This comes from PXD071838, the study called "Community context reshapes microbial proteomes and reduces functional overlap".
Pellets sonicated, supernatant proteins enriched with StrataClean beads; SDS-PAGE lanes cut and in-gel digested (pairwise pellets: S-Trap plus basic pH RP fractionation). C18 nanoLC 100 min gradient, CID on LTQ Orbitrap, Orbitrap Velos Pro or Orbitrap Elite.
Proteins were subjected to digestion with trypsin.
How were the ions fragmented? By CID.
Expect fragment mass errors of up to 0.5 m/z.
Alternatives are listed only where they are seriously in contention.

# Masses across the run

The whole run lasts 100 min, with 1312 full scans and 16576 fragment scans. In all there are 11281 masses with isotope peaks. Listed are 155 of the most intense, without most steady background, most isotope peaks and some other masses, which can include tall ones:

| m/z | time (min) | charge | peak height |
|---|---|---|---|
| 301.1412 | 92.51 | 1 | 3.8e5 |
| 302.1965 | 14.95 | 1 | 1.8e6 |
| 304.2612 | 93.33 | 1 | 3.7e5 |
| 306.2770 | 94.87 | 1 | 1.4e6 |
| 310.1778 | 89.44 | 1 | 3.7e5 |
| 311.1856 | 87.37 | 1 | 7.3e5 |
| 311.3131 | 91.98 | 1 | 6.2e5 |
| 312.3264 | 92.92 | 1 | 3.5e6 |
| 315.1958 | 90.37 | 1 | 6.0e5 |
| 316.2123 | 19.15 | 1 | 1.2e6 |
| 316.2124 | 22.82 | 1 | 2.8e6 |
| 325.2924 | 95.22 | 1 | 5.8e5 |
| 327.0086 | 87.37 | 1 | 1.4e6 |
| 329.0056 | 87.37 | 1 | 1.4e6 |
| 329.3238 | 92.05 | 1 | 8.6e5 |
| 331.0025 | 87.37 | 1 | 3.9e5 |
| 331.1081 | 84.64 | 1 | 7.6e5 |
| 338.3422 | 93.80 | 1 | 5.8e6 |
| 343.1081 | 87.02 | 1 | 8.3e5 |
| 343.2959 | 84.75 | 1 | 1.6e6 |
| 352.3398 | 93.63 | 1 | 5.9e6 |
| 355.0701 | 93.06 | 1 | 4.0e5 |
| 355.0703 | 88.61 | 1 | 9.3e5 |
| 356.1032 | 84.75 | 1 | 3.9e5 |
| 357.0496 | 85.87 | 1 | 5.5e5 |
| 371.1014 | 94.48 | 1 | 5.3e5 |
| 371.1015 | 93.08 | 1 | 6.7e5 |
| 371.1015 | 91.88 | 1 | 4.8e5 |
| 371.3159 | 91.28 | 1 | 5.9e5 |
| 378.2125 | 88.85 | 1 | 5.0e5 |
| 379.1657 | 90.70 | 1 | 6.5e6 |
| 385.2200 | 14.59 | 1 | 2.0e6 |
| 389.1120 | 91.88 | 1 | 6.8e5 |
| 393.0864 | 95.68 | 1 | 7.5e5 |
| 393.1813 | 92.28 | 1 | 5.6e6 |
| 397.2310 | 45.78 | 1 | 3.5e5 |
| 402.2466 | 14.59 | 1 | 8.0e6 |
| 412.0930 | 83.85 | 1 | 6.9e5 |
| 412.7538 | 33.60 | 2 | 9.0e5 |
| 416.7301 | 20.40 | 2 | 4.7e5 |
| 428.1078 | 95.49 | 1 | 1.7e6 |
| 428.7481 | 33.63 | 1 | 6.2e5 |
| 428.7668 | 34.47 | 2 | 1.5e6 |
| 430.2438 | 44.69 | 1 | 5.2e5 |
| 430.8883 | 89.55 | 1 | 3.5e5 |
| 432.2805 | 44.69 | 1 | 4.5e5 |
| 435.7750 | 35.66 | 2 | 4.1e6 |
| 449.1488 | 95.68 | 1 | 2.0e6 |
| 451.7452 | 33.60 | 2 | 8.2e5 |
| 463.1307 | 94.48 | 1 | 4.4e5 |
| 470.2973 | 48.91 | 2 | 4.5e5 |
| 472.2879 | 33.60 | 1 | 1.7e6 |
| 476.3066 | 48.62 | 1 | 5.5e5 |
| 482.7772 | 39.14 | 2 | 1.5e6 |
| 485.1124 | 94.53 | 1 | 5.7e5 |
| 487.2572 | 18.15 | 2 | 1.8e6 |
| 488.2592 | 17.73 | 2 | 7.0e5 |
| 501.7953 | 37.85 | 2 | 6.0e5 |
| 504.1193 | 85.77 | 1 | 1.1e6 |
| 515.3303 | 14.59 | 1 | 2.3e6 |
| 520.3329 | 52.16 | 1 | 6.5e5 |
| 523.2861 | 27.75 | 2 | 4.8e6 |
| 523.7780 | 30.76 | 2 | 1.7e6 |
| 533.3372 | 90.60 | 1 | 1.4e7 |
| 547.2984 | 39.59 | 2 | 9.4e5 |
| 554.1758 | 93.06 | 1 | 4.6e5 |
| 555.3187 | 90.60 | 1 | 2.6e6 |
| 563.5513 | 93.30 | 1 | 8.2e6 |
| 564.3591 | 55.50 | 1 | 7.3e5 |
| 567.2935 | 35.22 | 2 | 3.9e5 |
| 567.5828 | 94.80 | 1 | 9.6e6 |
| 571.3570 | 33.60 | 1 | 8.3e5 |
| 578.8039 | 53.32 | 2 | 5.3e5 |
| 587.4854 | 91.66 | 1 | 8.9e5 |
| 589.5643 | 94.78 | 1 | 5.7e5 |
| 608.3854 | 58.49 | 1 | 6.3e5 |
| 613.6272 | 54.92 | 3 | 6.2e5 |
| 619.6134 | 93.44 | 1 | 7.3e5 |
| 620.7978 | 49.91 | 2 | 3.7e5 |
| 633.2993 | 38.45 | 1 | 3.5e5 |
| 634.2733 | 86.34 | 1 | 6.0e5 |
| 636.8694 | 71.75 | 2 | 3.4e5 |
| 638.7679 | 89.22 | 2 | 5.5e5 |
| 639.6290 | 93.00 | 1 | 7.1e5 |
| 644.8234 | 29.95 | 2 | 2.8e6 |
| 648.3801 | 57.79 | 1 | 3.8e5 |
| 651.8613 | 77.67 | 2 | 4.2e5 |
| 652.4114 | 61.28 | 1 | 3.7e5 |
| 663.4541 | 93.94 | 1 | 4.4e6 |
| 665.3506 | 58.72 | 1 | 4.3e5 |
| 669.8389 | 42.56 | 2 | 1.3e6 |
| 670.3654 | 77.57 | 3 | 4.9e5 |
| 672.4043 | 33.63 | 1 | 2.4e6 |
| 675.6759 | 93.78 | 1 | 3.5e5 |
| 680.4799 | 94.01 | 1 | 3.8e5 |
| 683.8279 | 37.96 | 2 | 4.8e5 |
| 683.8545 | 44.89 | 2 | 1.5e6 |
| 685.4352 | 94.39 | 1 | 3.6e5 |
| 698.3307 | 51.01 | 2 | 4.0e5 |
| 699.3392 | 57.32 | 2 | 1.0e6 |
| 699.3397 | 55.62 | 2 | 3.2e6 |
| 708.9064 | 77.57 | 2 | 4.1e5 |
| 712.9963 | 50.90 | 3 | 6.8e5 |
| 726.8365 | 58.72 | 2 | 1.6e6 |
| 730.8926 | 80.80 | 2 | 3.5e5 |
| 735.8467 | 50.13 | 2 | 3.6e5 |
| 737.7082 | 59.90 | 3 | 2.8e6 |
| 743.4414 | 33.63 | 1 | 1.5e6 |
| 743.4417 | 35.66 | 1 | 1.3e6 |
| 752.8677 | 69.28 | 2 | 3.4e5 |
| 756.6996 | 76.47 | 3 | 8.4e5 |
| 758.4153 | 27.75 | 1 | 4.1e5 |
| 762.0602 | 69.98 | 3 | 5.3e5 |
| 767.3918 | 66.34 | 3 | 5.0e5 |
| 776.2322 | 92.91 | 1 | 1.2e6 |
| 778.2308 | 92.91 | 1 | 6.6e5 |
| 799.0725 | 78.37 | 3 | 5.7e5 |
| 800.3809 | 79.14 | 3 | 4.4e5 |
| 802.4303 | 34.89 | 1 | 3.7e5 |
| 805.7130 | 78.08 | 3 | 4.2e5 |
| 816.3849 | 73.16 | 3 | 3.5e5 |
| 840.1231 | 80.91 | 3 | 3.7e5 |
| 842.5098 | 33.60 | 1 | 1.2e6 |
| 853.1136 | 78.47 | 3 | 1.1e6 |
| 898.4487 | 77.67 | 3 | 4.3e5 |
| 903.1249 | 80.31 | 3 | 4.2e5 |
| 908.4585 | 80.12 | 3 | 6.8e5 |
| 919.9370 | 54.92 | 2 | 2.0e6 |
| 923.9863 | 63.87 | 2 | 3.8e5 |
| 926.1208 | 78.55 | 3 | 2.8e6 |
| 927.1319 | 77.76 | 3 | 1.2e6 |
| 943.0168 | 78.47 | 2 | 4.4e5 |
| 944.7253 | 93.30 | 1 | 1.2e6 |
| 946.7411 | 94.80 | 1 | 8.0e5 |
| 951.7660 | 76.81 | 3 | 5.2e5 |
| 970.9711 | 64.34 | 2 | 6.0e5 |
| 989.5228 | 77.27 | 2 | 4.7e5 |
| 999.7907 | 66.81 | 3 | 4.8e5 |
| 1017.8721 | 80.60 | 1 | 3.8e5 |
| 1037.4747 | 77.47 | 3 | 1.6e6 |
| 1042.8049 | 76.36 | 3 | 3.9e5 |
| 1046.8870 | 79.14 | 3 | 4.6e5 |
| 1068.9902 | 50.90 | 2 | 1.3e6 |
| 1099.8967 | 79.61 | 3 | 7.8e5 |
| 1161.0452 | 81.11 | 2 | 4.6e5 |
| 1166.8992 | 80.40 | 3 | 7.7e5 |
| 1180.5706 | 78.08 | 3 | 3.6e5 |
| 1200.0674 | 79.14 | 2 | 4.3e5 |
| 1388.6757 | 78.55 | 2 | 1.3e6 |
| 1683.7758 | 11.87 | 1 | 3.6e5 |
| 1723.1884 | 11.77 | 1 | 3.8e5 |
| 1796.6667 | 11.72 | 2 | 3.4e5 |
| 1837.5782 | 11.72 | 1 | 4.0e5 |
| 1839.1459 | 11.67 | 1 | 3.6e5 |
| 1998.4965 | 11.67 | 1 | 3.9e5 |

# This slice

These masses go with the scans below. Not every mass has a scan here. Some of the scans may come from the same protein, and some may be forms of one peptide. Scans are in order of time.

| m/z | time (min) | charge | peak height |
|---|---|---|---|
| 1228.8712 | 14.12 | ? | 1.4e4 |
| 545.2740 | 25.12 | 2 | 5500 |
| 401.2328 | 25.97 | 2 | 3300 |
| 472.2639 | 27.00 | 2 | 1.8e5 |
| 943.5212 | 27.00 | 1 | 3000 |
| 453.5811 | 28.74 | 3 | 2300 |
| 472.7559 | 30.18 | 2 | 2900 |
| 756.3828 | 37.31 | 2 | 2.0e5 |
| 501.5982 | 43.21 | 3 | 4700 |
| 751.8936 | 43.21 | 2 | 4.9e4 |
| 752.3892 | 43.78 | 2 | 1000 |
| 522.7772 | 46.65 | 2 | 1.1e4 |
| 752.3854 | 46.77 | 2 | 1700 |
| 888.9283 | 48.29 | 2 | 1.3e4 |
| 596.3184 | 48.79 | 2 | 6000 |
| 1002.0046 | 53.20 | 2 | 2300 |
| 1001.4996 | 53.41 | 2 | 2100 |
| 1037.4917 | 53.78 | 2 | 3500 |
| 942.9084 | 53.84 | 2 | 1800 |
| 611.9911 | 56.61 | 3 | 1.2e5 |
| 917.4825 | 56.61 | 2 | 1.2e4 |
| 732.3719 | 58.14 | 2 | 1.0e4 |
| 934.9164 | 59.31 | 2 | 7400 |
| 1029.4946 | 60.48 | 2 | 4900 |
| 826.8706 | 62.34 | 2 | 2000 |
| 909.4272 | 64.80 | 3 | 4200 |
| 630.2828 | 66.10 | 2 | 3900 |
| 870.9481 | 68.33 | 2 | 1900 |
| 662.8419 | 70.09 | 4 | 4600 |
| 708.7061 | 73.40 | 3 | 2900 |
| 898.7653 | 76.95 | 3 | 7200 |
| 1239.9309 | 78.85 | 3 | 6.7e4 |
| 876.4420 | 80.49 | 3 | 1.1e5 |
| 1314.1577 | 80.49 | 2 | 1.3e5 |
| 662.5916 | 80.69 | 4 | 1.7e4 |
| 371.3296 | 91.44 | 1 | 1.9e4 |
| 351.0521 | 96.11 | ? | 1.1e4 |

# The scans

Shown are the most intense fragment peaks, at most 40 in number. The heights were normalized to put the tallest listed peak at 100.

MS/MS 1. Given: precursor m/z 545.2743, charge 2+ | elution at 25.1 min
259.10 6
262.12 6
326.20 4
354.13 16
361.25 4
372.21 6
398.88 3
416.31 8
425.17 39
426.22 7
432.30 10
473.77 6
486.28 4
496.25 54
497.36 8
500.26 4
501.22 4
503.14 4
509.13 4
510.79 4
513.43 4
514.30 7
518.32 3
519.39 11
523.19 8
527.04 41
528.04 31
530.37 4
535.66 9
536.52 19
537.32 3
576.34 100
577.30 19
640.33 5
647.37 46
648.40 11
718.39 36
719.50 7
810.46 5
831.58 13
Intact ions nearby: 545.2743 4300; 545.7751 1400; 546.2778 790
Fragment annotation:
ion	m/z
b2	259.10
y2	262.12
b3-H2O	354.13
y3	361.25
b3	372.21
y9²⁺	416.31
b4-H2O	425.17
y4	432.30
a5	486.28
b5-H2O	496.25
b5-H2O iso1	497.36
y5-H2O	501.22
b5	514.30
y5	519.39
precursor-H2O²⁺	536.52
y6	576.34
y6 iso1	577.30
b7-H2O	640.33
y7	647.37
y7 iso1	648.40
y8	718.39
y8 iso1	719.50
b9-H2O	810.46
y9	831.58
Possible identities: {"EEIAAGSAVDK": 0.99}

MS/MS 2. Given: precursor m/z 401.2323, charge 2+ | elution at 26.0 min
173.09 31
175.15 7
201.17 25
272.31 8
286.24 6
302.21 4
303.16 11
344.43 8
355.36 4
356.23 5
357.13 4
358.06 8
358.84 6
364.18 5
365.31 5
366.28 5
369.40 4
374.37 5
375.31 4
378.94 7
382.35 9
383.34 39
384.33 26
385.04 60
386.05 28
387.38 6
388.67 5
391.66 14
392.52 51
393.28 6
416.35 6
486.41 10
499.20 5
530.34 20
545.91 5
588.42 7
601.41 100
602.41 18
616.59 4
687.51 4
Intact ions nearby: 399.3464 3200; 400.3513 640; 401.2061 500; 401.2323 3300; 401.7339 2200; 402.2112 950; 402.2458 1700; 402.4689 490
Fragment annotation:
ion	m/z
a2	173.09
y1	175.15
b2	201.17
b3	272.31
y2-NH3	286.24
y2	303.16
precursor-H2O²⁺	392.52
y3	416.35
y4	530.34
y5	601.41
y5 iso1	602.41
Possible identities: {"SLANIQR": 0.90}

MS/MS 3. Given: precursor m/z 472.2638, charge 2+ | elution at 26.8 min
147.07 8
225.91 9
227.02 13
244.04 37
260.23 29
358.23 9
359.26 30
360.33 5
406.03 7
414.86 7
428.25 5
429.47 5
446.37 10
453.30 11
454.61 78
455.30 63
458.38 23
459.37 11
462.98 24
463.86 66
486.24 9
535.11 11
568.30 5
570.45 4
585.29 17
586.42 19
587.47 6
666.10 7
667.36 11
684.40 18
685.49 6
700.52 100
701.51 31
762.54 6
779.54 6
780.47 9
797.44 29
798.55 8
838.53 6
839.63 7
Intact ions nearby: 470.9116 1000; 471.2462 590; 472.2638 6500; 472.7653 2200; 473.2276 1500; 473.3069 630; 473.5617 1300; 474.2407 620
Fragment annotation:
ion	m/z
y1	147.07
b2-NH3	227.02
b2	244.04
y2	260.23
b3	358.23
y3	359.26
y3 iso1	360.33
y7²⁺	414.86
y4	458.38
b4	486.24
b5-NH3	568.30
b5	585.29
y5	586.42
y5 iso1	587.47
b6-NH3	667.36
b6	684.40
b6 iso1	685.49
y6	700.52
y6 iso1	701.51
b7-H2O	779.54
b7-NH3	780.47
b7	797.44
b7 iso1	798.55
Possible identities: {"DQNQVVLK": 0.99}

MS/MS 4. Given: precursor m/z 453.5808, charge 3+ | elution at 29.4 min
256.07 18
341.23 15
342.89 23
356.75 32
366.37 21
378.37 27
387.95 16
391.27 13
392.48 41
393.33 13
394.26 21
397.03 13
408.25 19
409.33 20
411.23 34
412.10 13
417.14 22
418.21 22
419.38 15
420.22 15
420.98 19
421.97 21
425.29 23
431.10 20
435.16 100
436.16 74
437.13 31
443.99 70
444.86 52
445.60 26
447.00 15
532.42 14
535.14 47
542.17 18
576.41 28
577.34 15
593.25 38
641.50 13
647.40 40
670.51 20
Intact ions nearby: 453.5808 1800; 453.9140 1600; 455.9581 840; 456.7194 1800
Relative to scan 1, this peptide measures about 269.19 Da heavier. Recurring here: scan 1's y6 and y7. Moved by the same mass: scan 1's b3 to 641.50 (b5 here).
Fragment annotation:
ion	m/z
b6²⁺	356.75
b7²⁺	392.48
b8²⁺	420.98
y6	576.41
b5	641.50
y7	647.40
Possible identities: {"IREEIAAGSAVDK": 0.85}

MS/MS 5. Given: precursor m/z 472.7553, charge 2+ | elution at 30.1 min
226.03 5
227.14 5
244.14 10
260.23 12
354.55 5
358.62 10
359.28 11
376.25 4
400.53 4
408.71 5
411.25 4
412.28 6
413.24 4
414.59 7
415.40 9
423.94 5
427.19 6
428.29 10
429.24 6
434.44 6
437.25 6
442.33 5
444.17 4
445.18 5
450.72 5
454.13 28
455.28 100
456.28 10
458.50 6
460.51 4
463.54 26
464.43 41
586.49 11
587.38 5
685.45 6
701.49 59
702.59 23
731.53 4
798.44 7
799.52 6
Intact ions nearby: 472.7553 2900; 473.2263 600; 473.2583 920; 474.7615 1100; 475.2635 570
Compared with scan 3, this peptide measures about 0.98 Da heavier. Shared peaks include scan 3's b2, y2, y3 and y4.
Fragment annotation:
ion	m/z
b2	244.14
y2	260.23
y3	359.28
y7²⁺	415.40
y4	458.50
b5	586.49
b6	685.45
y6	701.49
y6 iso1	702.59
b7	798.44
Possible identities: {"DQNQ(deam)VVLK": 0.75, "DQN(deam)QVVLK": 0.20}

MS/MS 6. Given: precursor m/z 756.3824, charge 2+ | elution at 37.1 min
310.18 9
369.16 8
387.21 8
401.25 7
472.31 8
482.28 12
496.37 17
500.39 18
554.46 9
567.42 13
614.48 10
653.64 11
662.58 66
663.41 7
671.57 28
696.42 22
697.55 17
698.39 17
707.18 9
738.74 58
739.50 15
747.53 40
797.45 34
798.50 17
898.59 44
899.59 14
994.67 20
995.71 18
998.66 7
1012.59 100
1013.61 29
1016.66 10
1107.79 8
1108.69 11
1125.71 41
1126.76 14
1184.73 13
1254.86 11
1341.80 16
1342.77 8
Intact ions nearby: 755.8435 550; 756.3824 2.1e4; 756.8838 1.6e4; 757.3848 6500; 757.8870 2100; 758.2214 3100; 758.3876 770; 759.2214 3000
Fragment annotation:
ion	m/z
y2	310.18
b4-H2O	369.16
b4	387.21
a5	472.31
b5-H2O	482.28
y4	496.37
b5	500.39
y10-H2O²⁺	554.46
y5	567.42
b6	614.48
y12-H2O²⁺	662.58
y12²⁺	671.57
y6	696.42
y13²⁺	707.18
precursor-H2O²⁺	747.53
y7	797.45
y8	898.59
y8 iso1	899.59
y9-H2O	994.67
b10-H2O	998.66
y9	1012.59
y9 iso1	1013.61
b10	1016.66
y10-NH3	1108.69
y10	1125.71
y10 iso1	1126.76
b12-H2O	1184.73
y11	1254.86
y12	1341.80
y12 iso1	1342.77
Possible identities: {"VASELNTTEASVYK": 0.99}

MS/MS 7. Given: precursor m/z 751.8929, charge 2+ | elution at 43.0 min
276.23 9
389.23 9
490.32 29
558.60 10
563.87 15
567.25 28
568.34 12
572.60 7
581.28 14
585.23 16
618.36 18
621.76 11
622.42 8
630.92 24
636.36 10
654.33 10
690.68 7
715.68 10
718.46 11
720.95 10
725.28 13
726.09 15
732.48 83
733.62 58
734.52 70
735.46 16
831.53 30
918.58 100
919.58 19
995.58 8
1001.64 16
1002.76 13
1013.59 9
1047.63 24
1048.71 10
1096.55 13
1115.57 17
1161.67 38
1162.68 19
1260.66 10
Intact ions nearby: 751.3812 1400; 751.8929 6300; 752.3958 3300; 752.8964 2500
Fragment annotation:
ion	m/z
y2	276.23
y3	389.23
y4	490.32
b5-H2O	567.25
y10-H2O²⁺	572.60
y10²⁺	581.28
b5	585.23
y5	618.36
y11²⁺	630.92
b6-H2O	654.33
y6	732.48
y7	831.53
y8	918.58
y8 iso1	919.58
b9-H2O	995.58
b9	1013.59
y9	1047.63
y9 iso1	1048.71
b10-H2O	1096.55
y10	1161.67
y10 iso1	1162.68
y11	1260.66
Possible identities: {"ELVNESVNQTLTR": 0.99}

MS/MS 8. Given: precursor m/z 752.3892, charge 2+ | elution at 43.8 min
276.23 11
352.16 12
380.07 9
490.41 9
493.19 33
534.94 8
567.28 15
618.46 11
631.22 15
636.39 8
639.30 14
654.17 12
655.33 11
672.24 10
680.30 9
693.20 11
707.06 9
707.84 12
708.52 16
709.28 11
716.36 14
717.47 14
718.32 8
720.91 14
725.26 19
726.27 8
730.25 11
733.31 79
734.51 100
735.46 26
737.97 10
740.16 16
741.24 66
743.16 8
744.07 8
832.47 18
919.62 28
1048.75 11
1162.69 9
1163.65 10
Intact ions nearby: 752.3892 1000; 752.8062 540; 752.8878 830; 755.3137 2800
Relative to scan 7, the neutral mass is about 0.99 Da heavier. Shared peaks include scan 7's y2, y4 and y5.
Fragment annotation:
ion	m/z
y2	276.23
y4	490.41
b5-H2O	567.28
y5	618.46
b6	672.24
y6-NH3	716.36
y6	733.31
y7	832.47
y8	919.62
y10	1162.69
Possible identities: {"ELVNESVN(deam)QTLTR": 0.85, "ELVNESVNQ(deam)TLTR": 0.10}

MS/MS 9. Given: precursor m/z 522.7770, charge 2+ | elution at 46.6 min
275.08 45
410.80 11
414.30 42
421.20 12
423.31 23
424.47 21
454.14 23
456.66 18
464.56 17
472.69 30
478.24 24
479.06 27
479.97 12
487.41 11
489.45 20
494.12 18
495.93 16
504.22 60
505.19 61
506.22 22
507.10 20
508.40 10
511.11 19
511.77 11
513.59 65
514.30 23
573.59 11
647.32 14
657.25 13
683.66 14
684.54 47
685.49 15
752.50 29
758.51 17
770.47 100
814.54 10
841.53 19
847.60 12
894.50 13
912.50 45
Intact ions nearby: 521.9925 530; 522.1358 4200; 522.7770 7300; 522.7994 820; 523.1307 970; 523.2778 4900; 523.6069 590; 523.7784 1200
Fragment annotation: none made
Possible identities: none found

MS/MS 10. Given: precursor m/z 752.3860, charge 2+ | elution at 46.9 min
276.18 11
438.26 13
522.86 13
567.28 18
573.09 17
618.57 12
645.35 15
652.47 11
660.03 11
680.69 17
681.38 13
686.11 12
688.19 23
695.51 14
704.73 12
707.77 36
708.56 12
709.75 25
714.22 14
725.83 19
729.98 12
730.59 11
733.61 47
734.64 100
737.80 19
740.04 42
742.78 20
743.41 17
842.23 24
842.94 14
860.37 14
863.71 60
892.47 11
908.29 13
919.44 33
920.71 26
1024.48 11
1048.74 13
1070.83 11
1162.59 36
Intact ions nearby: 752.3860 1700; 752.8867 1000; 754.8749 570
The same precursor as scan 8, but 3 min later. The peaks in common include that scan's y2, y5, y6, y8 and y10.
Fragment annotation:
ion	m/z
y2	276.18
b4-H2O	438.26
b5-H2O	567.28
y5	618.57
y12²⁺	688.19
y6	733.61
precursor-H2O²⁺	743.41
y8	919.44
y9	1048.74
y10	1162.59
Possible identities: {"ELVNESVN(deam)QTLTR": 0.95, "ELVNESVNQ(deam)TLTR": 0.05}

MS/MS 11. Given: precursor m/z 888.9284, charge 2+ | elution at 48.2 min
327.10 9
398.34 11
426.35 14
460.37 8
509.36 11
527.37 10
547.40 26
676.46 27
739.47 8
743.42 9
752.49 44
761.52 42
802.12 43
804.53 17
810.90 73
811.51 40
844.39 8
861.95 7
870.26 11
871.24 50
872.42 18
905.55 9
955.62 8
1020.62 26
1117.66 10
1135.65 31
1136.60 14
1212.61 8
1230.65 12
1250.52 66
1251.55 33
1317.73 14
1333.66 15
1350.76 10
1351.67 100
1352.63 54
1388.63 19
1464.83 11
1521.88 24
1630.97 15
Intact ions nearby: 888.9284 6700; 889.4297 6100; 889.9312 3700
Fragment annotation:
ion	m/z
a5	398.34
b5	426.35
y4	460.37
b6-H2O	509.36
b6	527.37
y5	547.40
y6	676.46
b8-H2O	739.47
y14-H2O²⁺	752.49
y14²⁺	761.52
y15-H2O²⁺	802.12
y7	804.53
y15²⁺	810.90
y8	905.55
b10-H2O	955.62
y9	1020.62
y10-H2O	1117.66
y10	1135.65
y10 iso1	1136.60
b12-H2O	1212.61
b12	1230.65
y11	1250.52
y11 iso1	1251.55
b13	1317.73
y12-H2O	1333.66
y12	1351.67
y12 iso1	1352.63
b14	1388.63
y13	1464.83
y14	1521.88
b16	1630.97
Possible identities: {"GVVGLTDDDTQESALEK": 0.99}

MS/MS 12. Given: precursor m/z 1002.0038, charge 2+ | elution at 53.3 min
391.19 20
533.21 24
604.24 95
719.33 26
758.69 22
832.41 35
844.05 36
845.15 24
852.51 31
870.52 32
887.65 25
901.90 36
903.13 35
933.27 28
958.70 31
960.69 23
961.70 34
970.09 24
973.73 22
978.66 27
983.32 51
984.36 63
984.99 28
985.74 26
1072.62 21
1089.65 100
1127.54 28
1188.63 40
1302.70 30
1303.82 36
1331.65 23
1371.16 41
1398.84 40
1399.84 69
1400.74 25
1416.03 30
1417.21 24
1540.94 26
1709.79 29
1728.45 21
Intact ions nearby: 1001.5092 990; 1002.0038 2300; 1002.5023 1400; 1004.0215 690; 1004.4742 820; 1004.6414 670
Fragment annotation:
ion	m/z
y3	391.19
y5	533.21
y6	604.24
y7	719.33
y8	832.41
y16²⁺	844.05
y9	960.69
y10-NH3	1072.62
y10	1089.65
y11	1188.63
y12	1302.70
b13	1398.84
y13	1416.03
y13 iso1	1417.21
b15	1540.94
b17-NH3	1709.79
Possible identities: {"VSEGDVINVEKLDAAADEK picked at isotope +1": 0.99}

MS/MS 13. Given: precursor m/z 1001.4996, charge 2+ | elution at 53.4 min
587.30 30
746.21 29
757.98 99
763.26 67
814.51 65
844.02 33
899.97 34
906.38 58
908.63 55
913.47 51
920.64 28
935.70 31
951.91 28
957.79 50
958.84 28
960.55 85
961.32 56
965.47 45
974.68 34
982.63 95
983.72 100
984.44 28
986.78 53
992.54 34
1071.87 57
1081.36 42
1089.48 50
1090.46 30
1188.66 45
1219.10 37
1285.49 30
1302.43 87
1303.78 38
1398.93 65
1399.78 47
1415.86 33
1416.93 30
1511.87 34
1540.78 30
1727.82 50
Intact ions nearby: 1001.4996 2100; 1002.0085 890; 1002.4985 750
Fragment annotation:
ion	m/z
b6	587.30
y14²⁺	757.98
b8	814.51
y16²⁺	844.02
y17²⁺	908.63
b9	913.47
y18²⁺	951.91
y9	960.55
precursor-H2O²⁺	992.54
y10	1089.48
y10 iso1	1090.46
y11	1188.66
y12-NH3	1285.49
y12	1302.43
b13	1398.93
b13 iso1	1399.78
y13	1415.86
y13 iso1	1416.93
b15	1540.78
Possible identities: {"VSEGDVINVEKLDAAADEK": 0.99}

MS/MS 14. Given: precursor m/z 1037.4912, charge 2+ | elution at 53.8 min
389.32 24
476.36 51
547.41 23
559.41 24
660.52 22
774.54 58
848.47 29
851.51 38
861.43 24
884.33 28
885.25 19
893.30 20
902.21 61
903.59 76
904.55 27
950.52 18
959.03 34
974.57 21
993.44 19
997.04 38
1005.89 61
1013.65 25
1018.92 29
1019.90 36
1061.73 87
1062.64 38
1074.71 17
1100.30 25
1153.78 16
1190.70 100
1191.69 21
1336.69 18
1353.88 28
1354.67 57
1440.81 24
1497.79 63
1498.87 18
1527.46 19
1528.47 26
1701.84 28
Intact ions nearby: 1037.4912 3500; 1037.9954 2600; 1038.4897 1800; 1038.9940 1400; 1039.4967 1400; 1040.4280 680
Fragment annotation:
ion	m/z
y3	389.32
y4	476.36
y5	547.41
b6-H2O	559.41
y6	660.52
y7	774.54
y16²⁺	851.51
b9	884.33
b9 iso1	885.25
y17²⁺	902.21
y8	903.59
y8 iso1	904.55
y9	974.57
b10	1013.65
y10	1061.73
y10 iso1	1062.64
y11	1190.70
y11 iso1	1191.69
y12-NH3	1336.69
y12	1353.88
y13	1440.81
y14	1497.79
y14 iso1	1498.87
y16	1701.84
Possible identities: {"ASITGM(ox)GSYESAENLASTIR": 0.99}

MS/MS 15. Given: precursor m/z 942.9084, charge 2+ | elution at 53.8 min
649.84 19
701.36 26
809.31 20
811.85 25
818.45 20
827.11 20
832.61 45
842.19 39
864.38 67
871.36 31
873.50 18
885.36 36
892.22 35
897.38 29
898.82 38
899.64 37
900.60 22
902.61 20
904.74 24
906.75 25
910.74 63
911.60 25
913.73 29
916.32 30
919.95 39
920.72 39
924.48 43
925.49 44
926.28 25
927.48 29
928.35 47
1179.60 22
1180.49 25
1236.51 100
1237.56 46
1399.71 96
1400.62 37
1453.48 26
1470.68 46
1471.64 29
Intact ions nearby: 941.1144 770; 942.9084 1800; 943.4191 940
Fragment annotation:
ion	m/z
y5	701.36
y14²⁺	842.19
y6	864.38
y9	1179.60
y10	1236.51
y10 iso1	1237.56
y11	1399.71
y11 iso1	1400.62
y12	1470.68
y12 iso1	1471.64
Possible identities: {"TTVLAYGDEAYDM(ox)YEK": 0.90}

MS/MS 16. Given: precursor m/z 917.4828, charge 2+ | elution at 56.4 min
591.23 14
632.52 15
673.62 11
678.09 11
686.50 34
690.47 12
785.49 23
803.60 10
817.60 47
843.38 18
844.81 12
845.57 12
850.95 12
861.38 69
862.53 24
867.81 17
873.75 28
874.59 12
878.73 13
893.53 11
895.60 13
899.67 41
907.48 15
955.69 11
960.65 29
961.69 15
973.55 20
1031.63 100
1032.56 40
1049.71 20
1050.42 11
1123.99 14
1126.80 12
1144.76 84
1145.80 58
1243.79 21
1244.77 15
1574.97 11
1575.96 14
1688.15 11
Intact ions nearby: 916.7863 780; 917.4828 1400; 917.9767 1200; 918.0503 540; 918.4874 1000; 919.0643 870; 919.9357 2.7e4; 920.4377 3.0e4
Fragment annotation:
ion	m/z
b5	591.23
y5	632.52
y12²⁺	686.50
b6	690.47
b7-H2O	785.49
b7	803.60
y14²⁺	817.60
b15²⁺	844.81
y7	861.38
y7 iso1	862.53
b9-H2O	955.69
y8	960.65
y8 iso1	961.69
b9	973.55
y9	1031.63
y9 iso1	1032.56
y10-H2O	1126.80
y10	1144.76
y10 iso1	1145.80
y11	1243.79
y11 iso1	1244.77
b14	1574.97
b15	1688.15
Possible identities: {"VTFDQVIAVNDDKELK": 0.99}

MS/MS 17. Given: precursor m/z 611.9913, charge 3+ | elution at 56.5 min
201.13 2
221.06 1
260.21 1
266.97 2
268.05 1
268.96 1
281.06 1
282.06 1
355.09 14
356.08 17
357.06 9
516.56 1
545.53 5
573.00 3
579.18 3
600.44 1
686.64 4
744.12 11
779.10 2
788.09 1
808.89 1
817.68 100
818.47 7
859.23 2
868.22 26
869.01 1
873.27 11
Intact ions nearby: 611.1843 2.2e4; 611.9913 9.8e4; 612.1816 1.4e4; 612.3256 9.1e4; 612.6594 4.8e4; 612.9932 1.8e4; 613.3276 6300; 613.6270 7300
Fragment annotation:
ion	m/z
b2	201.13
y14³⁺	545.53
y10²⁺	573.00
y15³⁺	579.18
y12²⁺	686.64
y13²⁺	744.12
y14²⁺	817.68
y15-H2O²⁺	859.23
y15²⁺	868.22
Possible identities: {"VTFDQVIAVNDDKELK": 0.90}

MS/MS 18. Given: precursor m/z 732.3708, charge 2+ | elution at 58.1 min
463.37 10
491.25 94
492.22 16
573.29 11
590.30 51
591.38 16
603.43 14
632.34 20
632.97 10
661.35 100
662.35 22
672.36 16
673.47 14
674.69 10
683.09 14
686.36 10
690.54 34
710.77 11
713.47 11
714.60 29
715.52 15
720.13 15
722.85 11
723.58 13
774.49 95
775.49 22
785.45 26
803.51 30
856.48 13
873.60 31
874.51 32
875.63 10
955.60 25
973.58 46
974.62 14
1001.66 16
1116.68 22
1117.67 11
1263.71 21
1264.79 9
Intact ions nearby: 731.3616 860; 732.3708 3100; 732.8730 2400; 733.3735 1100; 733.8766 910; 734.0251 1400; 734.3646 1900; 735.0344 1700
Relative to scan 16, the neutral mass is about 370.22 Da lighter. Shared peaks include scan 16's b5, b6, b7 and b9. Shifted by that mass: that scan's y7 to 491.25 (y4 here), y8 to 590.30 (y5 here), y9 to 661.35 (y6 here), y10 to 774.49 (y7 here), y11 to 873.60 (y8 here).
Fragment annotation:
ion	m/z
b4	463.37
y4	491.25
y4 iso1	492.22
y5-NH3 or b5-H2O	573.29
y5	590.30
b5	591.38
y11²⁺	632.34
y6	661.35
y6 iso1	662.35
b6-H2O	672.36
y12²⁺	683.09
b6	690.54
precursor-H2O²⁺	723.58
y7	774.49
y7 iso1	775.49
b7-H2O	785.45
b7	803.51
y8-NH3 or b8-H2O	856.48
y8	873.60
b8	874.51
b8 iso1	875.63
b9-H2O	955.60
b9	973.58
b9 iso1	974.62
y9	1001.66
y10	1116.68
y10 iso1	1117.67
y11	1263.71
y11 iso1	1264.79
Possible identities: {"VTFDQVIAVNDDK": 0.99}

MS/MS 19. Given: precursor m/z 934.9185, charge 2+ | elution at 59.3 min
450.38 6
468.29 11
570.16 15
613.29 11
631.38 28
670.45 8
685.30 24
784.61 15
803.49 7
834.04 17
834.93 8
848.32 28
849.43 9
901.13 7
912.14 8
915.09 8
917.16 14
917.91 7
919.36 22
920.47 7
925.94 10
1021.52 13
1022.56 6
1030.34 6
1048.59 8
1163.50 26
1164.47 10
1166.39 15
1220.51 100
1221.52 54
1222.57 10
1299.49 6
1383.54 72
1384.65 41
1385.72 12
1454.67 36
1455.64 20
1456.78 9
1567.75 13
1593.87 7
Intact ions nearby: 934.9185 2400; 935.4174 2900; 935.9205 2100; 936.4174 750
Against scan 15, this peptide measures about 15.98 Da lighter. Shifted by that mass: scan 15's y5 to 685.30, y6 to 848.32, y9 to 1163.50, y10 to 1220.51, y11 to 1383.54.
Fragment annotation:
ion	m/z
b5-H2O	468.29
y4	570.16
b6-H2O	631.38
y5	685.30
y13²⁺	784.61
b8-H2O	803.49
y14²⁺	834.04
y6	848.32
y6 iso1	849.43
y7	919.36
y7 iso1	920.47
precursor-H2O²⁺	925.94
b10	1021.52
b10 iso1	1022.56
y8-H2O	1030.34
y8	1048.59
y9	1163.50
y9 iso1	1164.47
y10	1220.51
y10 iso1	1221.52
b12	1299.49
y11	1383.54
y11 iso1	1384.65
y12	1454.67
y12 iso1	1455.64
y13	1567.75
b14	1593.87
Possible identities: {"TTVLAYGDEAYDMYEK": 0.99}

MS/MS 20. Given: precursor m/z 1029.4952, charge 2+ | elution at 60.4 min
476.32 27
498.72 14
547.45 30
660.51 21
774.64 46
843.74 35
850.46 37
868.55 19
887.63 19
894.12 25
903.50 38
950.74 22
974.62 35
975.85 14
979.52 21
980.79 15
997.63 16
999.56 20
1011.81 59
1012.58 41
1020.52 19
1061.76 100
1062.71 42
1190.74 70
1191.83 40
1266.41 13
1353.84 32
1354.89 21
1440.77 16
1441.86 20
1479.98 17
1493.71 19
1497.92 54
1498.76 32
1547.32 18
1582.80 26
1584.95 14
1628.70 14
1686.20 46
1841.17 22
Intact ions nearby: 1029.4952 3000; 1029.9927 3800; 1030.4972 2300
Relative to scan 14, the neutral mass is about 15.99 Da lighter. Shared peaks include that scan's y7, y8, y9, y10, y11, y12, y13 and y14. Shifted by that mass, divided by the ion's charge: that scan's b9 to 868.55, b10 to 997.63, y16 to 1686.20, y16²⁺ to 843.74, y17²⁺ to 894.12.
Fragment annotation:
ion	m/z
y4	476.32
y5	547.45
y6	660.51
y7	774.64
y16²⁺	843.74
b9-H2O	850.46
b9	868.55
y17²⁺	894.12
y8	903.50
y18²⁺	950.74
y9	974.62
b10-H2O	979.52
b10	997.63
precursor-H2O²⁺	1020.52
y10	1061.76
y10 iso1	1062.71
y11	1190.74
y11 iso1	1191.83
y12	1353.84
y12 iso1	1354.89
y13	1440.77
b15-H2O	1493.71
y14	1497.92
y14 iso1	1498.76
b16	1582.80
y15	1628.70
y16	1686.20
Possible identities: {"ASITGMGSYESAENLASTIR": 0.99}

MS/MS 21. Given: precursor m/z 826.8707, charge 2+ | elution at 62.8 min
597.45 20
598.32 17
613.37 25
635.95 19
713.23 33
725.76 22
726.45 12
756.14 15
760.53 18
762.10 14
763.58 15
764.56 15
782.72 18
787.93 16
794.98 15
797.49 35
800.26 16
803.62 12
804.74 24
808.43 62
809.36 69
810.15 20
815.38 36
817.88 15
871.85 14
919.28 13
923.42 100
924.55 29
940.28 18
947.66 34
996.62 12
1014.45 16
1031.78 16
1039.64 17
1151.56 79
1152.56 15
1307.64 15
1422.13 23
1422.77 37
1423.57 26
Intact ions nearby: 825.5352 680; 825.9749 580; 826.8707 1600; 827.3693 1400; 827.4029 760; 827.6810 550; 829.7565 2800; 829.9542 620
Fragment annotation:
ion	m/z
y5	613.37
y6	760.53
precursor-H2O²⁺	817.88
y7	923.42
y7 iso1	924.55
y9	1151.56
y9 iso1	1152.56
y11	1307.64
y12	1422.77
Possible identities: {"TEDGVDIYFSEYSK": 0.90}

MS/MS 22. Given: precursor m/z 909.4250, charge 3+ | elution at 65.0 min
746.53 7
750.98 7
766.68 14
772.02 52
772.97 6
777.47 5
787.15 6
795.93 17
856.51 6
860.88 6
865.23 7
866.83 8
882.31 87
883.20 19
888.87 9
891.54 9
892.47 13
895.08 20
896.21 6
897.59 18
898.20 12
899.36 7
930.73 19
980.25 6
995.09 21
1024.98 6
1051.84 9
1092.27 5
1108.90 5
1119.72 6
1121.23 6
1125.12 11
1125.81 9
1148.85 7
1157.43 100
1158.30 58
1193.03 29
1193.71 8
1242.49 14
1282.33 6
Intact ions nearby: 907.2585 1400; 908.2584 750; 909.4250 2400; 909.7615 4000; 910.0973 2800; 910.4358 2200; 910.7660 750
Fragment annotation:
ion	m/z
y20³⁺	772.02
y15²⁺	895.08
y16²⁺	930.73
y17²⁺	995.09
y18²⁺	1051.84
y20²⁺	1157.43
y21²⁺	1193.03
y22²⁺	1242.49
Possible identities: {"QDVAPNLEAGNM(ox)LM(ox)FAHGFNINYK": 0.90}

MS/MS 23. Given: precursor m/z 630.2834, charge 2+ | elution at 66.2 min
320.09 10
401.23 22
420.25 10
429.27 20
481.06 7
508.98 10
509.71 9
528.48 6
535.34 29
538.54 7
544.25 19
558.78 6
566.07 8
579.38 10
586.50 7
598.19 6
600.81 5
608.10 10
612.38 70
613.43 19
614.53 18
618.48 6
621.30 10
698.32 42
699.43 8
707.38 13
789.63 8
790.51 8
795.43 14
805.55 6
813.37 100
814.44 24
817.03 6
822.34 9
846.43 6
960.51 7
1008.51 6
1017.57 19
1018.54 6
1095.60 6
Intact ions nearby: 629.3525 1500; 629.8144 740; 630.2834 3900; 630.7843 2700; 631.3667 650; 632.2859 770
Fragment annotation:
ion	m/z
y3	420.25
b4-H2O	429.27
y8²⁺	509.71
y4	535.34
b5-H2O	544.25
y9²⁺	566.07
precursor-H2O²⁺	621.30
y5	698.32
y5 iso1	699.43
b6-H2O	707.38
y6-H2O	795.43
y6	813.37
y6 iso1	814.44
b7-H2O	822.34
y7	960.51
b8-H2O	1008.51
y8	1017.57
y8 iso1	1018.54
b9-H2O	1095.60
Possible identities: {"ELGFDYDWSK": 0.99}

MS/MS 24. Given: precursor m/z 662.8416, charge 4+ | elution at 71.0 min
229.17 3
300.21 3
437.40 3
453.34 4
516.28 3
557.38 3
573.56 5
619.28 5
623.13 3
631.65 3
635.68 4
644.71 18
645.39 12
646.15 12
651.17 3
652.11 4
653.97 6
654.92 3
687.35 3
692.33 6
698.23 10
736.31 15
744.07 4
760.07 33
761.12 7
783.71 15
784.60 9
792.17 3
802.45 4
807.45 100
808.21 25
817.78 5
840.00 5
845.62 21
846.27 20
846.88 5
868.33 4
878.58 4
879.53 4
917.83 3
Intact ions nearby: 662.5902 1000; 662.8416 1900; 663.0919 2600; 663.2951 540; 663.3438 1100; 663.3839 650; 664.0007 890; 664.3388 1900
Fragment annotation:
ion	m/z
b2	229.17
b3	300.21
y9²⁺	516.28
b6	557.38
y19³⁺	736.31
y20³⁺	760.07
y21³⁺	783.71
y22³⁺	807.45
y23³⁺	845.62
Possible identities: {"LDAAADEKVTFDQVIAVNDDKELK picked at isotope +1": 0.65, "LDAAADEKVTFDQVIAVN(deam)DDKELK": 0.10, "LDAAADEKVTFDQ(deam)VIAVNDDKELK": 0.10}

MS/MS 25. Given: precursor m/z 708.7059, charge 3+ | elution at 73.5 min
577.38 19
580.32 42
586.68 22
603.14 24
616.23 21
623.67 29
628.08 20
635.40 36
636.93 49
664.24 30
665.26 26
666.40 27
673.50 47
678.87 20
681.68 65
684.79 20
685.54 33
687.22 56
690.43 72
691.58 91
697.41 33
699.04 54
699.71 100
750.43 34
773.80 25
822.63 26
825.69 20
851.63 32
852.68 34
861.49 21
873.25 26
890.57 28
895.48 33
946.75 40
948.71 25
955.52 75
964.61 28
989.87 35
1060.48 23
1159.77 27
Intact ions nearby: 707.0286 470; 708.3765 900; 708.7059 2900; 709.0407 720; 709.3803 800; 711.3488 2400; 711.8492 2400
Fragment annotation:
ion	m/z
b11²⁺	580.32
b12-H2O²⁺	628.08
y6	635.40
b12²⁺	636.93
b6	690.43
y7	750.43
b15²⁺	773.80
y16-H2O²⁺	825.69
y8	851.63
y9	964.61
b11	1159.77
Possible identities: {"TILQAYGAELVLTDGVQGM(ox)K picked at isotope +1": 0.90}

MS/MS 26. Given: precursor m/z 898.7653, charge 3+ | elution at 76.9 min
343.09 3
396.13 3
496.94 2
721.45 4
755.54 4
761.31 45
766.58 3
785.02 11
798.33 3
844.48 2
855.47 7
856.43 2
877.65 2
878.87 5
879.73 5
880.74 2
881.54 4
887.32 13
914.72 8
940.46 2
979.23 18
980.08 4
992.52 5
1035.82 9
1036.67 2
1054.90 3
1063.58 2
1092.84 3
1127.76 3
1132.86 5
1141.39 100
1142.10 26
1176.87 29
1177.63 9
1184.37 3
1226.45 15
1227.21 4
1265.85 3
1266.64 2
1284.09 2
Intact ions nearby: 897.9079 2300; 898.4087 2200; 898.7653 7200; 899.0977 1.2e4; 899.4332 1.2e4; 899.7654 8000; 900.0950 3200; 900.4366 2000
Against scan 22, the neutral mass is about 31.98 Da lighter. Shifted by that mass, divided by the ion's charge: scan 22's y15²⁺ to 878.87, y16²⁺ to 914.72, y17²⁺ to 979.23, y18²⁺ to 1035.82, y20²⁺ to 1141.39.
Fragment annotation:
ion	m/z
b3	343.09
b4-H2O	396.13
b7-NH3	721.45
y20³⁺	761.31
y21³⁺ or y13-NH3²⁺	785.02
y6	798.33
y7	855.47
y7 iso1	856.43
y15²⁺	878.87
y16²⁺	914.72
y17²⁺	979.23
y8	992.52
y18²⁺	1035.82
y9	1063.58
y19²⁺	1092.84
y20²⁺	1141.39
y21²⁺	1176.87
y22²⁺	1226.45
Possible identities: {"QDVAPNLEAGNMLMFAHGFNINYK": 0.99}

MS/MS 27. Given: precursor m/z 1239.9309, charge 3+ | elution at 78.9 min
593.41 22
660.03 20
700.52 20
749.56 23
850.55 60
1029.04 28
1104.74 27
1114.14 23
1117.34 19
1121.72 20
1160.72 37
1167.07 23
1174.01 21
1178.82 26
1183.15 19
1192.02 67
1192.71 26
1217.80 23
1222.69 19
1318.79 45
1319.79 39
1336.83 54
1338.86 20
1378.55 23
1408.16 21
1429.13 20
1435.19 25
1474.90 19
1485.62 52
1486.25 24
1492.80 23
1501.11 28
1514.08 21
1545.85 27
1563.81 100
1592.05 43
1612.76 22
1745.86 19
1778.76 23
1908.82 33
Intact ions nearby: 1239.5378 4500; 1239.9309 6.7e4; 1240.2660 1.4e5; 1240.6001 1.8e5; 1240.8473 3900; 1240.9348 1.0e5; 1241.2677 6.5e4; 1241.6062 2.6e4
Fragment annotation:
ion	m/z
y5	593.41
b7	700.52
y7	749.56
y8	850.55
b20-H2O²⁺ or y11-NH3	1104.74
y11	1121.72
y12-H2O	1160.72
y12	1178.82
b22²⁺	1192.02
b26-H2O²⁺ or y14-H2O	1318.79
y14	1336.83
b27²⁺	1378.55
y16-H2O	1474.90
b29²⁺	1485.62
y16	1492.80
b30²⁺	1514.08
y17-H2O	1545.85
y17	1563.81
b32²⁺	1592.05
b15-H2O	1612.76
b16	1745.86
b17	1908.82
Possible identities: {"TTTGPEIWEDTDGQVDYFVAGVGTGGTLTGVGEFLK": 0.90}

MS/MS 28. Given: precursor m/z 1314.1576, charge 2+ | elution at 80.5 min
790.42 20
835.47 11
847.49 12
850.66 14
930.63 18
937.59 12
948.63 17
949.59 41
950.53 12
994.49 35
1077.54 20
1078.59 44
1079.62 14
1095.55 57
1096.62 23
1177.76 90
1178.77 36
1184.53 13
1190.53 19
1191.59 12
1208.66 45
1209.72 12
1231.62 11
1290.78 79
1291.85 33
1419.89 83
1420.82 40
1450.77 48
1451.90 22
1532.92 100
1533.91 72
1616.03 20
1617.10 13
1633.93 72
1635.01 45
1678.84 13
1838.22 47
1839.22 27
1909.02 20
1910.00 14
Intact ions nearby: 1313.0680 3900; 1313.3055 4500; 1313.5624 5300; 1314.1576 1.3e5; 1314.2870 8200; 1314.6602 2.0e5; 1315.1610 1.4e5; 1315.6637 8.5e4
Fragment annotation:
ion	m/z
y7	790.42
b8	850.66
y8	937.59
b9	949.59
b9 iso1	950.53
y9	994.49
y10-H2O	1077.54
b10	1078.59
b10 iso1	1079.62
y10	1095.55
y10 iso1	1096.62
b11	1177.76
b11 iso1	1178.77
y11	1208.66
y11 iso1	1209.72
b12	1290.78
b12 iso1	1291.85
b13	1419.89
b13 iso1	1420.82
y13	1450.77
y13 iso1	1451.90
b14	1532.92
b14 iso1	1533.91
b15-H2O	1616.03
b15-H2O iso1	1617.10
b15	1633.93
b15 iso1	1635.01
y15	1678.84
b18	1909.02
b18 iso1	1910.00
Possible identities: {"VLHANDSIVEVLELTGFADDLDLE": 0.99}

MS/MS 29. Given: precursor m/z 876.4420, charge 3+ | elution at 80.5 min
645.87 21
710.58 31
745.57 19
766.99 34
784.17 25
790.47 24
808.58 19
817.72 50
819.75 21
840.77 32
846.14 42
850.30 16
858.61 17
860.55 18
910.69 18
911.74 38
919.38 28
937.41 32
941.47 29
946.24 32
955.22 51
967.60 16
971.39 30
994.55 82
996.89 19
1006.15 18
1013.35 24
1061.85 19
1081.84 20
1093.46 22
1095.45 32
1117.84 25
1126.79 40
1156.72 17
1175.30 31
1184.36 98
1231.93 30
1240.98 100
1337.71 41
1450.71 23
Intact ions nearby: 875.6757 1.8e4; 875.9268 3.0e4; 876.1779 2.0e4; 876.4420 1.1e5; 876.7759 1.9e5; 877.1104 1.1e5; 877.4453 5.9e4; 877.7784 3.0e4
Same neutral mass as scan 28, in a different charge state and at about the same time. The peaks in common include scan 28's b8, y7, y8, y9, y10 and y13.
Fragment annotation:
ion	m/z
b12²⁺	645.87
b13²⁺	710.58
b14²⁺	766.99
y7	790.47
b15-H2O²⁺	808.58
b15²⁺	817.72
b16²⁺	846.14
b8	850.30
b17-H2O²⁺	910.69
y8-H2O or b17²⁺	919.38
y8	937.41
b18²⁺	955.22
y9	994.55
y10	1095.45
b21-H2O²⁺	1117.84
b21²⁺	1126.79
b22-H2O²⁺	1175.30
b22²⁺	1184.36
b23-H2O²⁺	1231.93
b23²⁺	1240.98
y12	1337.71
y13	1450.71
Possible identities: {"VLHANDSIVEVLELTGFADDLDLE": 0.99}

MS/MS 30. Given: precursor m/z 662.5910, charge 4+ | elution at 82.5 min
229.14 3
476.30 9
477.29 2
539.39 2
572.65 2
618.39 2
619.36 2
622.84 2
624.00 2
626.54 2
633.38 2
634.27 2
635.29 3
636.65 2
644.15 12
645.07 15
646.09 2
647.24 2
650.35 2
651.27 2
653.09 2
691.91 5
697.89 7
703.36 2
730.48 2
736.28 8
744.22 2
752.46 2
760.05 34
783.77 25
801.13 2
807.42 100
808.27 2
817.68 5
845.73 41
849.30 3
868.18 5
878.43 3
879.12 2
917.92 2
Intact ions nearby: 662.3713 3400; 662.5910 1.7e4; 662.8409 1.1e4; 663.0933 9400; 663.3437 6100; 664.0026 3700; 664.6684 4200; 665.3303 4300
Fragment annotation:
ion	m/z
b2	229.14
y18³⁺	697.89
y19³⁺	736.28
b14²⁺	752.46
y20³⁺	760.05
y21³⁺	783.77
y22³⁺	807.42
y14²⁺	817.68
y23³⁺	845.73
y15²⁺	868.18
Possible identities: {"LDAAADEKVTFDQVIAVNDDKELK": 0.99}

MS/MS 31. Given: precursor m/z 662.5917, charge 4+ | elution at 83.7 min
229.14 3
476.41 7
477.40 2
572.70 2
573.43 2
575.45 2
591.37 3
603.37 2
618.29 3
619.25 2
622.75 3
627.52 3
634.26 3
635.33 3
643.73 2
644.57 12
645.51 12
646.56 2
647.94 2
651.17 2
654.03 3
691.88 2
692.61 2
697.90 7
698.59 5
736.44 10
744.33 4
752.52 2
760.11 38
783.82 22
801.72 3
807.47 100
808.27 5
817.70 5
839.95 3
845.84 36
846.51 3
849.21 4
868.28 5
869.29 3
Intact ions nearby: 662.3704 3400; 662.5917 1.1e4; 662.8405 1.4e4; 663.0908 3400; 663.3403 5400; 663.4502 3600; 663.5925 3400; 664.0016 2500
The same precursor as scan 30. The peaks in common include scan 30's b2, b14²⁺, y14²⁺, y19³⁺, y20³⁺, y21³⁺, y22³⁺ and y23³⁺.
Fragment annotation:
ion	m/z
b2	229.14
y19³⁺	736.44
b14²⁺	752.52
y20³⁺	760.11
y21³⁺	783.82
y22³⁺	807.47
y14²⁺	817.70
y23³⁺	845.84
Possible identities: {"LDAAADEKVTFDQVIAVNDDKELK": 0.90}

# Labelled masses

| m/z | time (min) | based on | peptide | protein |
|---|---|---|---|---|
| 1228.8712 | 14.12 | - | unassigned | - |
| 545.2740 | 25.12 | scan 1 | EEIAAGSAVDK | secD |
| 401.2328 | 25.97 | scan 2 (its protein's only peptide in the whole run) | SLANIQR | Uncharacterized protein (A0AA37I2Z2) (rests on one peptide) |
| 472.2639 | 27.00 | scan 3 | DQNQVVLK | secD |
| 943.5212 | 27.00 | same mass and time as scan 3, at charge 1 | DQNQVVLK | secD |
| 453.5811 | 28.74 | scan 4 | IREEIAAGSAVDK | secD |
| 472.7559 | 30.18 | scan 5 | DQNQ(deam)VVLK (site uncertain) | secD |
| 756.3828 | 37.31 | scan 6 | VASELNTTEASVYK | secD |
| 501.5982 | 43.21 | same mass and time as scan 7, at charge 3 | ELVNESVNQTLTR | secD |
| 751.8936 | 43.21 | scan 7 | ELVNESVNQTLTR | secD |
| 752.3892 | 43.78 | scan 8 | ELVNESVN(deam)QTLTR (site uncertain) | secD |
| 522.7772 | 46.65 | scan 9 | unassigned | - |
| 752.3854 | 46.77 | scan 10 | ELVNESVN(deam)QTLTR (site uncertain) | secD |
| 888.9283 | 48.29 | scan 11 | GVVGLTDDDTQESALEK | leuS |
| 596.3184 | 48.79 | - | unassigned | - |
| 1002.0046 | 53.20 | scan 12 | VSEGDVINVEKLDAAADEK picked at isotope +1 | rplU |
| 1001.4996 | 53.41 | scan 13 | VSEGDVINVEKLDAAADEK | rplU |
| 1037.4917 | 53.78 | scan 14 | ASITGM(ox)GSYESAENLASTIR | secD |
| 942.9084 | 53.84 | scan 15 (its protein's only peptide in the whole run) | TTVLAYGDEAYDM(ox)YEK | mreB (rests on one peptide) |
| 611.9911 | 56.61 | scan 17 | VTFDQVIAVNDDKELK | rplU |
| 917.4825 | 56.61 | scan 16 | VTFDQVIAVNDDKELK | rplU |
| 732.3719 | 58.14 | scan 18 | VTFDQVIAVNDDK | rplU |
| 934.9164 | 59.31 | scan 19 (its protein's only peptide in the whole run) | TTVLAYGDEAYDMYEK | mreB (rests on one peptide) |
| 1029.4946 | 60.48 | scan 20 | ASITGMGSYESAENLASTIR | secD |
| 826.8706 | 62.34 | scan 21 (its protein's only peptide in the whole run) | TEDGVDIYFSEYSK | Lipoprotein (A0A1M5QLM2) (rests on one peptide) |
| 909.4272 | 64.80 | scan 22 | QDVAPNLEAGNM(ox)LM(ox)FAHGFNINYK | ilvC |
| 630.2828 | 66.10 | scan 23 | ELGFDYDWSK | leuS |
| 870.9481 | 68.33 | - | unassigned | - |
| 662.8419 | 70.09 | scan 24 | LDAAADEKVTFDQVIAVNDDKELK picked at isotope +1 (modification uncertain) | rplU |
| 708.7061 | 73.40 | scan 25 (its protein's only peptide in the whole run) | TILQAYGAELVLTDGVQGM(ox)K picked at isotope +1 | Cysteine synthase (A0A1M6BBE3) (rests on one peptide) |
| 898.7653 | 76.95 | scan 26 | QDVAPNLEAGNMLMFAHGFNINYK | ilvC |
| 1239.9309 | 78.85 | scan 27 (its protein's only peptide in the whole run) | TTTGPEIWEDTDGQVDYFVAGVGTGGTLTGVGEFLK | Cysteine synthase (A0A1M6BBE3) (rests on one peptide) |
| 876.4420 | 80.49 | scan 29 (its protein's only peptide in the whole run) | VLHANDSIVEVLELTGFADDLDLE | Anti-sigma B factor antagonist (A0A1M5PXY3) (rests on one peptide) |
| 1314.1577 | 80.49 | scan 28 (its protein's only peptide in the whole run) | VLHANDSIVEVLELTGFADDLDLE | Anti-sigma B factor antagonist (A0A1M5PXY3) (rests on one peptide) |
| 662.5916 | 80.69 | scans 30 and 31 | LDAAADEKVTFDQVIAVNDDKELK | rplU |
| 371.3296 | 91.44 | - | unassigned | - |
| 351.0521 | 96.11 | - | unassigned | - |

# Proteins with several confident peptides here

- Scans 1, 3, 4, 5, 6, 7, 8, 10, 14 and 20: 6 peptides of Multifunctional fusion protein (secD, A0A1M6EX27, Butyrivibrio fibrisolvens). These scans cover residues 79-92, 236-255, 357-369, 546-553 and 686-698 of its 758 residues.
- Scans 11 and 23: 2 peptides of Leucine--tRNA ligase (leuS, A0A1M6BID4, Butyrivibrio fibrisolvens). These scans cover residues 114-123 and 756-772 of its 804 residues.
- Scans 12, 13, 16, 17, 18, 24, 30 and 31: 4 peptides of Large ribosomal subunit protein bL21 (rplU, A0A1M5ZGJ6, Butyrivibrio fibrisolvens). These scans cover residues 14-48 of its 102 residues.
- Scans 25 and 27: 2 peptides of Cysteine synthase (SAMN02745229_03119, A0A1M6BBE3, Butyrivibrio fibrisolvens). These scans cover residues 108-127 and 160-195 of its 312 residues.